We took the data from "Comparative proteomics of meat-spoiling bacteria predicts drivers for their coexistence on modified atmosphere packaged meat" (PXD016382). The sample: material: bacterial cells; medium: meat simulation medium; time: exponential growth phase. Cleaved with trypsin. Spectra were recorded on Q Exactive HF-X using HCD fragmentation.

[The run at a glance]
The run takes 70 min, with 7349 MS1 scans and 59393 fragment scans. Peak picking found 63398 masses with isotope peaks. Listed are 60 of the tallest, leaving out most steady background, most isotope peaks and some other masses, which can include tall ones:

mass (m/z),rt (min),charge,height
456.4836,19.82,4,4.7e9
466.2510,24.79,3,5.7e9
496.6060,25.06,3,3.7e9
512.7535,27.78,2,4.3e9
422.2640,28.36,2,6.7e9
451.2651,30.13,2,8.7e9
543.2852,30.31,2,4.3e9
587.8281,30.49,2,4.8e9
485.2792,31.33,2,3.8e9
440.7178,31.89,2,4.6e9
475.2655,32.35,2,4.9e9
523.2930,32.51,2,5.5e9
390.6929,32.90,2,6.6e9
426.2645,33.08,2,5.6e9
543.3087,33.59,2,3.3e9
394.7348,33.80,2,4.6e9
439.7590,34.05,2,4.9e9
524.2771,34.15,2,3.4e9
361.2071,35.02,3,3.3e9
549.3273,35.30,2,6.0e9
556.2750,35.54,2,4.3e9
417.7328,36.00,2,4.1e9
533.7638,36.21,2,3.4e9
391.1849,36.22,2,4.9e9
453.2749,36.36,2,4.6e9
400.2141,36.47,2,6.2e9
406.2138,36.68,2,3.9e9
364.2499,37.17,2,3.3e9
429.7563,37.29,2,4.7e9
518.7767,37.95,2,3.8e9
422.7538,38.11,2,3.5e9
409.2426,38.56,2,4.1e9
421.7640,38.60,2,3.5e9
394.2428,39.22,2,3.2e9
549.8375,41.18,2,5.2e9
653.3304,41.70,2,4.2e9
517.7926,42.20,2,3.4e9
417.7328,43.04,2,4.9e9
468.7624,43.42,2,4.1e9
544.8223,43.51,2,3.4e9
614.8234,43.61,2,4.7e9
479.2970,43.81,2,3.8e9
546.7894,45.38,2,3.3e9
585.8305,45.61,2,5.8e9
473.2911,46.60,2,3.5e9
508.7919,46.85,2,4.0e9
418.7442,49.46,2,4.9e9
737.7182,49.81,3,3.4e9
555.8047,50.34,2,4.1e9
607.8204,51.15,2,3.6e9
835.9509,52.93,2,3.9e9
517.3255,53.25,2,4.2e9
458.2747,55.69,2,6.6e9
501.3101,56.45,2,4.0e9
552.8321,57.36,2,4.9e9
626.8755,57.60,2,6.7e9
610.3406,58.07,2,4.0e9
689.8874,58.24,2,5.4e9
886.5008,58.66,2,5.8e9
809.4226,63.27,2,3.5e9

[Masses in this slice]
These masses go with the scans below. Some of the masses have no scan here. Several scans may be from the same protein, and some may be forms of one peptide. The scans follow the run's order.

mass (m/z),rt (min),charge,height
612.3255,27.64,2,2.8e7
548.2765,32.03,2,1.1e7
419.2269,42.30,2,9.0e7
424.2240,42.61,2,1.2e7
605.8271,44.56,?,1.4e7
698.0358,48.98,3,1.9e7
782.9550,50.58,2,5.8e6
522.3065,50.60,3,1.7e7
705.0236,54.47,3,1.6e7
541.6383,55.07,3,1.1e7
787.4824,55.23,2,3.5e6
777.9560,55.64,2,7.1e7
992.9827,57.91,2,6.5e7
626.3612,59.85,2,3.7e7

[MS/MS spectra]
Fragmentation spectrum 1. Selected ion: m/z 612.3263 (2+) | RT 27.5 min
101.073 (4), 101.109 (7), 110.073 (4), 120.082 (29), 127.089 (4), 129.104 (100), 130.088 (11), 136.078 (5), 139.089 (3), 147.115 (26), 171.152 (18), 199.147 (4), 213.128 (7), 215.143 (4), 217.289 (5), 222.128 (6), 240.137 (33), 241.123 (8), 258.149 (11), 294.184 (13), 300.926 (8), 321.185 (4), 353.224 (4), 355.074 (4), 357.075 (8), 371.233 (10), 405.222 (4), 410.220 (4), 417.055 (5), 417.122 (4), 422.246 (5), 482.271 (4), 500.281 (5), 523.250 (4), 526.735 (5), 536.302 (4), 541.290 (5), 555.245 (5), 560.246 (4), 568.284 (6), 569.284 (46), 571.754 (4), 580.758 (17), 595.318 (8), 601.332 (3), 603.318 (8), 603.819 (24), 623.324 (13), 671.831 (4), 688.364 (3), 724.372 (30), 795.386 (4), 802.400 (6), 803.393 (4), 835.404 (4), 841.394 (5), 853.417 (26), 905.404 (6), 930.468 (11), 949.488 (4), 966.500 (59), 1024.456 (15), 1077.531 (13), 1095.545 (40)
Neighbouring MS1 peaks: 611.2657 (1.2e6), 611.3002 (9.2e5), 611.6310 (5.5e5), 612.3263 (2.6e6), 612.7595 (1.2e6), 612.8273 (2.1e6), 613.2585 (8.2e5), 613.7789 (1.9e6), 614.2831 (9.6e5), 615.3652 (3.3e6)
Candidates, best first:
#1 KELETSNQFK | 99%
Protein: APC family permease (KIJ12_00700, A0A9Q3XUL4)
Annotated peaks: [(147.115, "y1"), (294.184, "y2"), (422.246, "y3"), (623.324, "y5"), (724.372, "y6"), (853.417, "y7"), (966.500, "y8"), (1095.545, "y9"), (258.149, "b2"), (371.233, "b3"), (500.281, "b4"), (601.332, "b5"), (688.364, "b6"), (802.400, "b7"), (930.468, "b8"), (1077.531, "b9"), (129.104, "y1-H2O"), (130.088, "y1-NH3"), (405.222, "y3-NH3"), (835.404, "y7-H2O"), (949.488, "y8-NH3"), (240.137, "b2-H2O"), (241.123, "b2-NH3"), (353.224, "b3-H2O"), (482.271, "b4-H2O"), (101.109, "a1"), (603.318, "prec-H2O++"), (603.819, "prec-NH3++"), (101.073, "imm. Q"), (120.082, "imm. F")]

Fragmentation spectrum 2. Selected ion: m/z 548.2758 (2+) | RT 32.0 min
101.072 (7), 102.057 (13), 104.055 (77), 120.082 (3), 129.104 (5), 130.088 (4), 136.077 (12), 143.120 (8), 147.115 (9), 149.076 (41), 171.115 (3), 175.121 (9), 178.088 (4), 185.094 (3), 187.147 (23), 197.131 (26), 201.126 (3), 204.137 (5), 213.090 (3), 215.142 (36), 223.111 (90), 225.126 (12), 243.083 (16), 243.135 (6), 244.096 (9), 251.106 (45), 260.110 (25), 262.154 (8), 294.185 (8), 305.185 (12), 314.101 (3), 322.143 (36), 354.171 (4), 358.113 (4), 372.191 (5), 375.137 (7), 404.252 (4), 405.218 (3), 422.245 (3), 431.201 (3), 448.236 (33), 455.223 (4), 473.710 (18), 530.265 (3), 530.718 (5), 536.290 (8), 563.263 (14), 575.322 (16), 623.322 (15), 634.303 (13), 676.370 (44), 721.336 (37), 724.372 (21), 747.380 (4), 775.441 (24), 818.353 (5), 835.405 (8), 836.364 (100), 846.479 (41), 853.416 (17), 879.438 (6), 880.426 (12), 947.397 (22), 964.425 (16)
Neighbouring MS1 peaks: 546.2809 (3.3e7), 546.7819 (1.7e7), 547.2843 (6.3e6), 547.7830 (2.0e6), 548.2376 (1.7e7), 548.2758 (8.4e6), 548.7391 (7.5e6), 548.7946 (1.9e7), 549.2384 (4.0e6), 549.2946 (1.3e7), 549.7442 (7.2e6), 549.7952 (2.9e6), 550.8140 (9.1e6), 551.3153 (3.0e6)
Against scan 1, the neutral mass is about 128.10 Da lighter. The peaks in common include scan 1's y1, y2, y3, y5, y6 and y7. Moved by the same mass: scan 1's b3 to 243.135 (b2 here).
Candidates, best first:
#1 ELETSNQFK | 99%
Protein: APC family permease (KIJ12_00700, A0A9Q3XUL4)
Annotated peaks: [(147.115, "y1"), (294.185, "y2"), (422.245, "y3"), (536.290, "y4"), (623.322, "y5"), (724.372, "y6"), (853.416, "y7"), (243.135, "b2"), (129.104, "y1-H2O"), (130.088, "y1-NH3"), (405.218, "y3-NH3"), (835.405, "y7-H2O"), (225.126, "b2-H2O"), (354.171, "b3-H2O"), (455.223, "b4-H2O"), (102.057, "a1"), (215.142, "a2"), (101.072, "imm. Q"), (120.082, "imm. F")]
Looks chimeric with: SYAVTGNVTGK/2 at m/z 548.79, with y2 204.137, b2 251.106, y3 305.185, b3 322.143, y4 404.252, y6 575.322, y7 676.370, y8 775.441, y9 846.479

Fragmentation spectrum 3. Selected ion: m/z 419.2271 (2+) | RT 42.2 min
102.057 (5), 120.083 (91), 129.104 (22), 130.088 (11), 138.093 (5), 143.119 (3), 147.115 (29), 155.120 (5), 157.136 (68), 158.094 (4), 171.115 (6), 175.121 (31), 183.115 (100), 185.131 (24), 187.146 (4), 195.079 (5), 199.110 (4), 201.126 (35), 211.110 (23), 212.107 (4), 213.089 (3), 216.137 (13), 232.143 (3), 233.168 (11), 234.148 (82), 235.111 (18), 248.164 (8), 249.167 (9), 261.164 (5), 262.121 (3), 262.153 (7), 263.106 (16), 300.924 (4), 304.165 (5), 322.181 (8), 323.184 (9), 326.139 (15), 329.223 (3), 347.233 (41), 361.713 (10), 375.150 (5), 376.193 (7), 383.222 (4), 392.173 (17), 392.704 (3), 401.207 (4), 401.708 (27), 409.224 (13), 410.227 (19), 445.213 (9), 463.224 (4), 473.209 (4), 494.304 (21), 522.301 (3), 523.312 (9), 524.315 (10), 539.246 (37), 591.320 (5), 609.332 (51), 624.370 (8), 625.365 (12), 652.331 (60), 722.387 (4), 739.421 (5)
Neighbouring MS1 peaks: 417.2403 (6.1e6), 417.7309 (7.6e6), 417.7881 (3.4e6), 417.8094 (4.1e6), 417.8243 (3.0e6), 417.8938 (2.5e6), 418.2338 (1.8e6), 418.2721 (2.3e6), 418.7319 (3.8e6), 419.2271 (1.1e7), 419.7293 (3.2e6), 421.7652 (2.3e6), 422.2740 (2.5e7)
Candidates, best first:
#1 EVDFLSK | 95%
Protein: Peptidase T (pepT, A0A9Q3SYN3)
Annotated peaks: [(147.115, "y1"), (234.148, "y2"), (347.233, "y3"), (494.304, "y4"), (609.332, "y5"), (129.104, "y1-H2O"), (130.088, "y1-NH3"), (216.137, "y2-H2O"), (329.223, "y3-H2O"), (591.320, "y5-H2O"), (211.110, "b2-H2O"), (326.139, "b3-H2O"), (473.209, "b4-H2O"), (102.057, "a1"), (201.126, "a2"), (376.193, "internal DFL"), (463.224, "internal DFLS"), (120.083, "imm. F")]

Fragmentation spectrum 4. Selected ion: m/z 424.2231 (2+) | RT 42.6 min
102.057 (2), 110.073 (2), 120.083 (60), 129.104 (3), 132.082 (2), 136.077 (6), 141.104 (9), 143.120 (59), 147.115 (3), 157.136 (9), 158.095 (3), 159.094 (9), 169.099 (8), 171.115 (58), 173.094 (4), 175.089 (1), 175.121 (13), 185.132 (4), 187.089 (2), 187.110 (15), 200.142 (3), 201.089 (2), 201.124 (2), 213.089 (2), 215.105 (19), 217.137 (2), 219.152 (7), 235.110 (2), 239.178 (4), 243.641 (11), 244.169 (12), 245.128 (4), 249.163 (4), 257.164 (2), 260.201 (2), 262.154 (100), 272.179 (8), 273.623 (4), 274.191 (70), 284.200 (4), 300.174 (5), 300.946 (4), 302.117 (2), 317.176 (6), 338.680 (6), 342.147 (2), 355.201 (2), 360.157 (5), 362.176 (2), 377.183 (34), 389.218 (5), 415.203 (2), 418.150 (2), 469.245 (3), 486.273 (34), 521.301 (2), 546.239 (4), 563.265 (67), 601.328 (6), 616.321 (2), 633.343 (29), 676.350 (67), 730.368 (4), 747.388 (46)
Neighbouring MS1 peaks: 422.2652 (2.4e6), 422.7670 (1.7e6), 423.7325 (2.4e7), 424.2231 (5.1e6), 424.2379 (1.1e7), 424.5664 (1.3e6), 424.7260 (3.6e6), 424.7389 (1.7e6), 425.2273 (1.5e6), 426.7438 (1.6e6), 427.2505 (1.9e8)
Candidates, best first:
#1 VDFPDVR | 85%
#2 something else | 15%
Protein: APC family permease (KIJ12_00700, A0A9Q3XUL4)
Annotated peaks: [(175.121, "y1"), (274.191, "y2"), (389.218, "y3"), (486.273, "y4"), (243.641, "y4++"), (633.343, "y5"), (317.176, "y5++"), (215.105, "b2"), (362.176, "b3"), (158.095, "y1-NH3"), (257.164, "y2-NH3"), (469.245, "y4-NH3"), (616.321, "y5-NH3"), (730.368, "y6-H2O"), (187.110, "a2"), (360.157, "internal DFP"), (120.083, "imm. F")]

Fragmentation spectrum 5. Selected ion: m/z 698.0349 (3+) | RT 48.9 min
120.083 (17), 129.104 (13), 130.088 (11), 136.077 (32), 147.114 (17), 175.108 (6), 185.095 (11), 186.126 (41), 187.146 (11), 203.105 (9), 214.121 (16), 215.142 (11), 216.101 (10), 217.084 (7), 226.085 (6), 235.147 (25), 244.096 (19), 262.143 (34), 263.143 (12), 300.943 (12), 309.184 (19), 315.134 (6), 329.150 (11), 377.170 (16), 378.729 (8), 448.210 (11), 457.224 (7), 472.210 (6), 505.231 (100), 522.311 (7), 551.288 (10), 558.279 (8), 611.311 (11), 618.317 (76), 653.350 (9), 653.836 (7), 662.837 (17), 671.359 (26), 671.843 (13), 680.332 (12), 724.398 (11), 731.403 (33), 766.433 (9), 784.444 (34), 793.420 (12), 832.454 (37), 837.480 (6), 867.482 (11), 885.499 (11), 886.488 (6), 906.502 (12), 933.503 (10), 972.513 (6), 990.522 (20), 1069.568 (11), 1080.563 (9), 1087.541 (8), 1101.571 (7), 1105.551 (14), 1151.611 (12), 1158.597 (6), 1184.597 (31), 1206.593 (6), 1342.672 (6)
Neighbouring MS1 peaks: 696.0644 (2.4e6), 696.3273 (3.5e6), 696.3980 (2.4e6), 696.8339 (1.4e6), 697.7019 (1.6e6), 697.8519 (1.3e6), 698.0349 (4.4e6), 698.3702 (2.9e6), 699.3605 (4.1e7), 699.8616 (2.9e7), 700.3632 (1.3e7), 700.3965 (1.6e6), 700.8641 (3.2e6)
Candidates, best first:
#1 YVGHTLITTDGTTLLGADDK isolated at M+1 | 99%
Protein: Peptidase T (pepT, A0A9Q3SYN3)
Annotated peaks: [(147.114, "y1"), (262.143, "y2"), (377.170, "y3"), (448.210, "y4"), (505.231, "y5"), (618.317, "y6"), (731.403, "y7"), (832.454, "y8"), (933.503, "y9"), (990.522, "y10"), (1105.551, "y11"), (1206.593, "y12"), (263.143, "b2"), (457.224, "b4"), (558.279, "b5"), (671.359, "b6"), (784.444, "b7"), (885.499, "b8"), (1101.571, "b10"), (551.288, "b10++"), (1158.597, "b11"), (129.104, "y1-H2O"), (130.088, "y1-NH3"), (972.513, "y10-H2O"), (1087.541, "y11-H2O"), (653.350, "b6-H2O"), (766.433, "b7-H2O"), (867.482, "b8-H2O"), (1342.672, "b13-H2O"), (671.843, "b13-H2O++"), (235.147, "a2"), (175.108, "internal TT-CO"), (185.095, "internal TT-H2O"), (187.146, "internal TL-CO"), (203.105, "internal TT"), (215.142, "internal TL"), (217.084, "internal TD"), (244.096, "internal GAD"), (136.077, "imm. Y")]

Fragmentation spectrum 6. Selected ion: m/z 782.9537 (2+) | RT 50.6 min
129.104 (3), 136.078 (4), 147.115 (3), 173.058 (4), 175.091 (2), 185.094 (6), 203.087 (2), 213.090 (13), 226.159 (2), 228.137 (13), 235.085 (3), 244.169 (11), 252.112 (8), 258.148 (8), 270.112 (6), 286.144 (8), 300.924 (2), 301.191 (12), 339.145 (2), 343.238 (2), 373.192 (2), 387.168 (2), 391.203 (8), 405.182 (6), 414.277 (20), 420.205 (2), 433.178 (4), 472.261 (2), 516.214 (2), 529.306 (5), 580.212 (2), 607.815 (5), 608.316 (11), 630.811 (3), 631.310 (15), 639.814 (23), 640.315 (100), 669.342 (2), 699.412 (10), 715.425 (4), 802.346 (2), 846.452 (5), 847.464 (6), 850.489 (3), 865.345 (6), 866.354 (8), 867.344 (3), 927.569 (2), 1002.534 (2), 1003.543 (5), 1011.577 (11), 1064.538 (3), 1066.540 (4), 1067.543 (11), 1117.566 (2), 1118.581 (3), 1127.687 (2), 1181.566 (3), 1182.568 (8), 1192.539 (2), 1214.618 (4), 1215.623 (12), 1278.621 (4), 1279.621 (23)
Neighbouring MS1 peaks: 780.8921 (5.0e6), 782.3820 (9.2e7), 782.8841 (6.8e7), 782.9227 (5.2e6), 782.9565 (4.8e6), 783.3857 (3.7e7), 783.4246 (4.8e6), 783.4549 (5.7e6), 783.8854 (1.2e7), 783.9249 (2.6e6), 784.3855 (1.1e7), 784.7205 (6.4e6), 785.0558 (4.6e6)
Candidates, best first:
#1 NHSVTVLVPQFVPK | 90%
Protein: APC family permease (KIJ12_00700, A0A9Q3XUL4)
Annotated peaks: [(147.115, "y1"), (244.169, "y2"), (343.238, "y3"), (715.425, "y6"), (927.569, "y8"), (1127.687, "y10"), (252.112, "b2"), (339.145, "b3"), (850.489, "b8"), (129.104, "y1-H2O"), (226.159, "y2-H2O"), (235.085, "b2-NH3"), (420.205, "b4-H2O")]

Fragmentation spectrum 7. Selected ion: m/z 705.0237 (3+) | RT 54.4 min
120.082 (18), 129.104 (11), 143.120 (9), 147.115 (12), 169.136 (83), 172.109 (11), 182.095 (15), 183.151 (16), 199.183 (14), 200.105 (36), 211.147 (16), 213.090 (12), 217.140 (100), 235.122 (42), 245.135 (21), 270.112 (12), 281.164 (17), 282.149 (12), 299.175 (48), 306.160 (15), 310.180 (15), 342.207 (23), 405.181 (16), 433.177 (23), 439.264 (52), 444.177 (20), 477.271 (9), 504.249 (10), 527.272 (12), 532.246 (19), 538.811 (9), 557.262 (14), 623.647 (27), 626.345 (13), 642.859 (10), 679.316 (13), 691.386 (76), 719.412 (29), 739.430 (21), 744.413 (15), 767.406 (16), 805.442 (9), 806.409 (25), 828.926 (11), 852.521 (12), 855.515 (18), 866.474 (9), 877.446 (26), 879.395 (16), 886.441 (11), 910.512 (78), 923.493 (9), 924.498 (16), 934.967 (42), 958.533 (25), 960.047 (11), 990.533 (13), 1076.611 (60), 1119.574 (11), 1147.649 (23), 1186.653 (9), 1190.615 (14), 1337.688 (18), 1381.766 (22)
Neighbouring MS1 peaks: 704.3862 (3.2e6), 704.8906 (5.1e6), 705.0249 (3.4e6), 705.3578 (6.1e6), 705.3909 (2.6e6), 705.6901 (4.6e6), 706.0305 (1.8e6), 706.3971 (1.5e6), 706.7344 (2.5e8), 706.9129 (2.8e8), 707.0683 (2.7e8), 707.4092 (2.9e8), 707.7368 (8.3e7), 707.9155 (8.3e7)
Candidates, best first:
#1 IMPDGYVFAELASNTDNKK | 99%
Protein: Peptidase T (pepT, A0A9Q3SYN3)
Annotated peaks: [(147.115, "y1"), (806.409, "y7"), (877.446, "y8"), (990.533, "y9"), (1119.574, "y10"), (1190.615, "y11"), (1337.688, "y12"), (828.926, "y15++"), (886.441, "y16++"), (934.967, "y17++"), (623.647, "y17+++"), (245.135, "b2"), (129.104, "y1-H2O"), (217.140, "a2"), (270.112, "internal PDG"), (433.177, "internal PDGY"), (532.246, "internal PDGYV"), (679.316, "internal PDGYVF"), (120.082, "imm. F")]

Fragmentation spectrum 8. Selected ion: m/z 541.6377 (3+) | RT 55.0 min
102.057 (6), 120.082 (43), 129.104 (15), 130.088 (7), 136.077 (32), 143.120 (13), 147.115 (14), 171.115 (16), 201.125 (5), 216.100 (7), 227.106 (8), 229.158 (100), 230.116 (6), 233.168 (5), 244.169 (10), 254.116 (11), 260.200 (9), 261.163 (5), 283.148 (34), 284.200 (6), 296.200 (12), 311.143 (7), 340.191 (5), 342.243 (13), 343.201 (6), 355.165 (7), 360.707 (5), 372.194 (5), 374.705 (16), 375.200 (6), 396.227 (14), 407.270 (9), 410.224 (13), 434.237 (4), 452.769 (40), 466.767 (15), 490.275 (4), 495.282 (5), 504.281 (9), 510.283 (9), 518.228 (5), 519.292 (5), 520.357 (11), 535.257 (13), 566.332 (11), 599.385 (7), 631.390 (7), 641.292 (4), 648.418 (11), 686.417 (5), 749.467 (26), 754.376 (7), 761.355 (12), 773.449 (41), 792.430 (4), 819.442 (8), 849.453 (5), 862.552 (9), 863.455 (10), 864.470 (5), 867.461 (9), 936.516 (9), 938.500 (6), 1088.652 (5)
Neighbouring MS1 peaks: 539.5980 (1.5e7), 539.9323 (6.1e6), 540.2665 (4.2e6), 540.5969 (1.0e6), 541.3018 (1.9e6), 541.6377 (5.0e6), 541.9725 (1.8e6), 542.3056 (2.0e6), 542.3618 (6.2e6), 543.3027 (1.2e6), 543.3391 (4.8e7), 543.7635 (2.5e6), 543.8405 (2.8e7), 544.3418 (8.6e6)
Candidates, best first:
#1 NEKYPELTQLFLK | 99%
Protein: Peptidase T (pepT, A0A9Q3SYN3)
Annotated peaks: [(147.115, "y1"), (260.200, "y2"), (407.270, "y3"), (520.357, "y4"), (648.418, "y5"), (749.467, "y6"), (862.552, "y7"), (1088.652, "y9"), (372.194, "b3"), (535.257, "b4"), (761.355, "b6"), (129.104, "y1-H2O"), (130.088, "y1-NH3"), (631.390, "y5-NH3"), (355.165, "b3-NH3"), (518.228, "b4-NH3"), (216.100, "a2"), (340.191, "internal PEL"), (343.201, "internal LTQ"), (490.275, "internal TQLF"), (102.057, "imm. E"), (120.082, "imm. F"), (136.077, "imm. Y")]

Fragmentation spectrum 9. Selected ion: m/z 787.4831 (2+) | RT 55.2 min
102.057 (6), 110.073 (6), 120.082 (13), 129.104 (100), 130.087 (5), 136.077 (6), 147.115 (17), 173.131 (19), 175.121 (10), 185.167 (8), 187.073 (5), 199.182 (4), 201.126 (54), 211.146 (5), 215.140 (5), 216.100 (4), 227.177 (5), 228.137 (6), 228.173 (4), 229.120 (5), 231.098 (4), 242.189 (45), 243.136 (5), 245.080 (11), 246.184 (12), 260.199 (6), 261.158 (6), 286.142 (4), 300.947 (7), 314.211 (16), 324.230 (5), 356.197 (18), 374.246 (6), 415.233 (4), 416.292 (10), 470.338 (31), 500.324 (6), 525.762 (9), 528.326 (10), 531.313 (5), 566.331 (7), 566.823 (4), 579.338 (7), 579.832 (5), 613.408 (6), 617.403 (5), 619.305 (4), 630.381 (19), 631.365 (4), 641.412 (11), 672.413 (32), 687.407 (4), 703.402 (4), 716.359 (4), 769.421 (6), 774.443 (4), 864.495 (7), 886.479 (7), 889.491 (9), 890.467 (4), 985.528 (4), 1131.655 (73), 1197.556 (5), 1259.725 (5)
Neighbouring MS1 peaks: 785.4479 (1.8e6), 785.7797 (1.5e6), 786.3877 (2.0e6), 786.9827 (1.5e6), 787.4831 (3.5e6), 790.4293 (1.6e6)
Candidates, best first:
#1 SIIKPAVSFVDAVVK isolated at M+1 | 99%
Protein: APC family permease (KIJ12_00700, A0A9Q3XUL4)
Annotated peaks: [(147.115, "y1"), (246.184, "y2"), (416.292, "y4"), (864.495, "y8"), (1131.655, "y11"), (566.331, "y11++"), (201.126, "b2"), (314.211, "b3"), (579.338, "b11++"), (129.104, "y1-H2O"), (130.087, "y1-NH3"), (228.173, "y2-H2O"), (173.131, "a2"), (286.142, "internal VDA"), (120.082, "imm. F")]

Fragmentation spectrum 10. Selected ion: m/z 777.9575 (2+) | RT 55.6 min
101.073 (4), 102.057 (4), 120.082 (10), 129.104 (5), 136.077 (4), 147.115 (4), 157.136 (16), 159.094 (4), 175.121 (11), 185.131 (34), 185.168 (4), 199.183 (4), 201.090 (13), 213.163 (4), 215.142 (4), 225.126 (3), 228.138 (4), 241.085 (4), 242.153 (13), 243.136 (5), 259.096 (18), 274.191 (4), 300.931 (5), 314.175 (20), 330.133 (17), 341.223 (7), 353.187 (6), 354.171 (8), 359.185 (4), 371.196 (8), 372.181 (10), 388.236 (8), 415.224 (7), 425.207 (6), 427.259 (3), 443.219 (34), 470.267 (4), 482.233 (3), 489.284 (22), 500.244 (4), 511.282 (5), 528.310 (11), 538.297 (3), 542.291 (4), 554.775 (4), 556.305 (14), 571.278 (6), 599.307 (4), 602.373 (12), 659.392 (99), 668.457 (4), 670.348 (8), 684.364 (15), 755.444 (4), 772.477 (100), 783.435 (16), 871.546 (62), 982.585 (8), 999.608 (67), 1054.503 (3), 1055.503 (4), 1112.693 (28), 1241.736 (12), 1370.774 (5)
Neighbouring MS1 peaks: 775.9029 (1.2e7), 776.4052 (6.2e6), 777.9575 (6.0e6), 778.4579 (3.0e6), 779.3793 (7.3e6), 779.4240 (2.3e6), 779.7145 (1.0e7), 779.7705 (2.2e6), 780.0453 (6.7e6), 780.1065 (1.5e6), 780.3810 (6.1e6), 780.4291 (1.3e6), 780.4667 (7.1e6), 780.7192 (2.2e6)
Candidates, best first:
#1 LAEELQVIGLTNVR | 99%
Protein: Peptidase T (pepT, A0A9Q3SYN3)
Annotated peaks: [(175.121, "y1"), (274.191, "y2"), (388.236, "y3"), (489.284, "y4"), (602.373, "y5"), (659.392, "y6"), (772.477, "y7"), (871.546, "y8"), (999.608, "y9"), (1112.693, "y10"), (1241.736, "y11"), (1370.774, "y12"), (185.131, "b2"), (314.175, "b3"), (443.219, "b4"), (556.305, "b5"), (684.364, "b6"), (783.435, "b7"), (755.444, "y7-NH3"), (982.585, "y9-NH3"), (425.207, "b4-H2O"), (538.297, "b5-H2O"), (157.136, "a2"), (415.224, "a4"), (528.310, "a5"), (185.168, "internal VI-CO"), (201.090, "internal AE"), (213.163, "internal VI"), (215.142, "internal LT"), (225.126, "internal EL-H2O"), (228.138, "internal QV"), (241.085, "internal EE-H2O"), (242.153, "internal LQ"), (243.136, "internal EL"), (259.096, "internal EE"), (330.133, "internal AEE"), (341.223, "internal LQV"), (353.187, "internal ELQ-H2O"), (354.171, "internal EEL-H2O"), (371.196, "internal ELQ"), (372.181, "internal EEL"), (470.267, "internal ELQV"), (500.244, "internal EELQ"), (101.073, "imm. Q"), (102.057, "imm. E")]

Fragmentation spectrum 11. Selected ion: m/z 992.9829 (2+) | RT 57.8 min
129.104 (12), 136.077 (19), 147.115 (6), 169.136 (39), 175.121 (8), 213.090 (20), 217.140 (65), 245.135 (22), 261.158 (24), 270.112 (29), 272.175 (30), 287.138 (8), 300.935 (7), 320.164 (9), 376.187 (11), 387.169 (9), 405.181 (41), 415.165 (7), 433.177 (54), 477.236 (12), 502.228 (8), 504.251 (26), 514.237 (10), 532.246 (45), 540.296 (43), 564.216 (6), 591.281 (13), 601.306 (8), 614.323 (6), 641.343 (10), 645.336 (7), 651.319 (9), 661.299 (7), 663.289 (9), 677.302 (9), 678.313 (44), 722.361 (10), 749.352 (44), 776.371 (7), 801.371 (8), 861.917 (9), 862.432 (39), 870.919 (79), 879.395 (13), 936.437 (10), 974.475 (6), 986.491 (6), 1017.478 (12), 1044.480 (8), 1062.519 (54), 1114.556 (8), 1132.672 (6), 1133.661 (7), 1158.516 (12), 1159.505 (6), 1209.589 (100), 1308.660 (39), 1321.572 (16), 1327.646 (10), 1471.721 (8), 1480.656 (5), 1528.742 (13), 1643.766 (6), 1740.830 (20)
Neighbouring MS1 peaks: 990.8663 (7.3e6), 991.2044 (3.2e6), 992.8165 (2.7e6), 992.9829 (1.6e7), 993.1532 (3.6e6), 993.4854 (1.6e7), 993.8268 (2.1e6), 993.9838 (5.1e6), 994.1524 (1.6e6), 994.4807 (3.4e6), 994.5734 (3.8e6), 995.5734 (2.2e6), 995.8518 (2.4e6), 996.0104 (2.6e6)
Against scan 7, this peptide measures about 128.10 Da lighter. Shared peaks include that scan's b2 and y1. Shifted by that mass: scan 7's y7 to 678.313 (y6 here), y8 to 749.352 (y7 here), y9 to 862.432 (y8 here), y11 to 1062.519 (y10 here), y12 to 1209.589 (y11 here).
Candidates, best first:
#1 IMPDGYVFAELASNTDNK | 99%
Protein: Peptidase T (pepT, A0A9Q3SYN3)
Annotated peaks: [(147.115, "y1"), (261.158, "y2"), (376.187, "y3"), (477.236, "y4"), (591.281, "y5"), (678.313, "y6"), (749.352, "y7"), (862.432, "y8"), (1062.519, "y10"), (1209.589, "y11"), (1308.660, "y12"), (1471.721, "y13"), (1528.742, "y14"), (1643.766, "y15"), (1740.830, "y16"), (870.919, "y16++"), (936.437, "y17++"), (245.135, "b2"), (514.237, "b5"), (677.302, "b6"), (776.371, "b7"), (129.104, "y1-H2O"), (861.917, "y16-H2O++"), (217.140, "a2"), (213.090, "internal PD"), (270.112, "internal PDG"), (320.164, "internal GYV"), (433.177, "internal PDGY"), (532.246, "internal PDGYV"), (136.077, "imm. Y")]

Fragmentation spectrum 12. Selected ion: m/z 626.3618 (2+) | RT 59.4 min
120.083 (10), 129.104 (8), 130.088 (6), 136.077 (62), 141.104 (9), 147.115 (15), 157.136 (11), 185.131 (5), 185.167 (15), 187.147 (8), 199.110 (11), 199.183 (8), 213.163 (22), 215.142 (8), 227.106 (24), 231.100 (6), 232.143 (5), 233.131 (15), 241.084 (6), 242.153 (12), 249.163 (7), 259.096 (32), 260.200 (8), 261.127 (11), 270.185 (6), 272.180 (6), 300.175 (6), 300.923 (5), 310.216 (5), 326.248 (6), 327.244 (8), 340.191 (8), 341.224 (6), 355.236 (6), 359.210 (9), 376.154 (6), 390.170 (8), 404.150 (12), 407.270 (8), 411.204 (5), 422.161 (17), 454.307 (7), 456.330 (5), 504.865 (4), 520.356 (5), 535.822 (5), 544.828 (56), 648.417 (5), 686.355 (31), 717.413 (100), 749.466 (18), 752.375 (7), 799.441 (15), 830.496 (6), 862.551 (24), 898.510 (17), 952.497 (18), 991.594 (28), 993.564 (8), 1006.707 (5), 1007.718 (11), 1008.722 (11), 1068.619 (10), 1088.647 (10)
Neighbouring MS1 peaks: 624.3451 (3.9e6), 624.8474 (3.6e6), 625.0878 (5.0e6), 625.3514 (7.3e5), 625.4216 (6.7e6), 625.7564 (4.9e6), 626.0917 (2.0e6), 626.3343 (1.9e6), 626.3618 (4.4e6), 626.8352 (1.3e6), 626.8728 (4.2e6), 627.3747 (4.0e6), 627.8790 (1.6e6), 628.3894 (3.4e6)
Against scan 8, this peptide measures about 371.18 Da lighter. The peaks in common include that scan's y1, y2, y3, y4, y5, y6, y7 and y9. Moved by the same mass: scan 8's b6 to 390.170 (b3 here).
Candidates, best first:
#1 YPELTQLFLK | 99%
Protein: Peptidase T (pepT, A0A9Q3SYN3)
Annotated peaks: [(147.115, "y1"), (260.200, "y2"), (407.270, "y3"), (520.356, "y4"), (648.417, "y5"), (749.466, "y6"), (862.551, "y7"), (991.594, "y8"), (1088.647, "y9"), (544.828, "y9++"), (261.127, "b2"), (390.170, "b3"), (129.104, "y1-H2O"), (130.088, "y1-NH3"), (535.822, "y9-H2O++"), (233.131, "a2"), (340.191, "internal PEL"), (120.083, "imm. F"), (136.077, "imm. Y")]
Looks chimeric with: AIGLVIPELDGR/2 at m/z 626.88, with b2 185.131, y2 232.143, b3 242.153, b4 355.236, b5 454.307, y6 686.355, y7 799.441, y8 898.510, y10 1068.619

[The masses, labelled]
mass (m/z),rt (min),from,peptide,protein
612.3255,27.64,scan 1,KELETSNQFK,APC family permease (A0A9Q3XUL4)
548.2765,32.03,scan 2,ELETSNQFK,APC family permease (A0A9Q3XUL4)
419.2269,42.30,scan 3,EVDFLSK,pepT
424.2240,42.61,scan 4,VDFPDVR,APC family permease (A0A9Q3XUL4)
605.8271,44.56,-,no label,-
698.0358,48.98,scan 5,YVGHTLITTDGTTLLGADDK isolated at M+1,pepT
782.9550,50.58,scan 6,NHSVTVLVPQFVPK,APC family permease (A0A9Q3XUL4)
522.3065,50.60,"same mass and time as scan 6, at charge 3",NHSVTVLVPQFVPK,APC family permease (A0A9Q3XUL4)
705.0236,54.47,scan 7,IMPDGYVFAELASNTDNKK,pepT
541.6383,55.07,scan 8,NEKYPELTQLFLK,pepT
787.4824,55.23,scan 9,SIIKPAVSFVDAVVK isolated at M+1,APC family permease (A0A9Q3XUL4)
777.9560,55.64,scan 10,LAEELQVIGLTNVR,pepT
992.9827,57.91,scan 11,IMPDGYVFAELASNTDNK,pepT
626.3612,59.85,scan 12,YPELTQLFLK,pepT

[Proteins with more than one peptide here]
- Scans 1, 2, 4, 6 and 9: 5 peptides of APC family permease (KIJ12_00700, A0A9Q3XUL4). These scans cover residues 519-535, 545-559 and 565-578 of its 614 residues.
- Scans 3, 5, 7, 8, 10, 11 and 12: 7 peptides of Peptidase T (pepT, A0A9Q3SYN3). These scans cover residues 3-15, 36-75 and 129-148 of its 411 residues.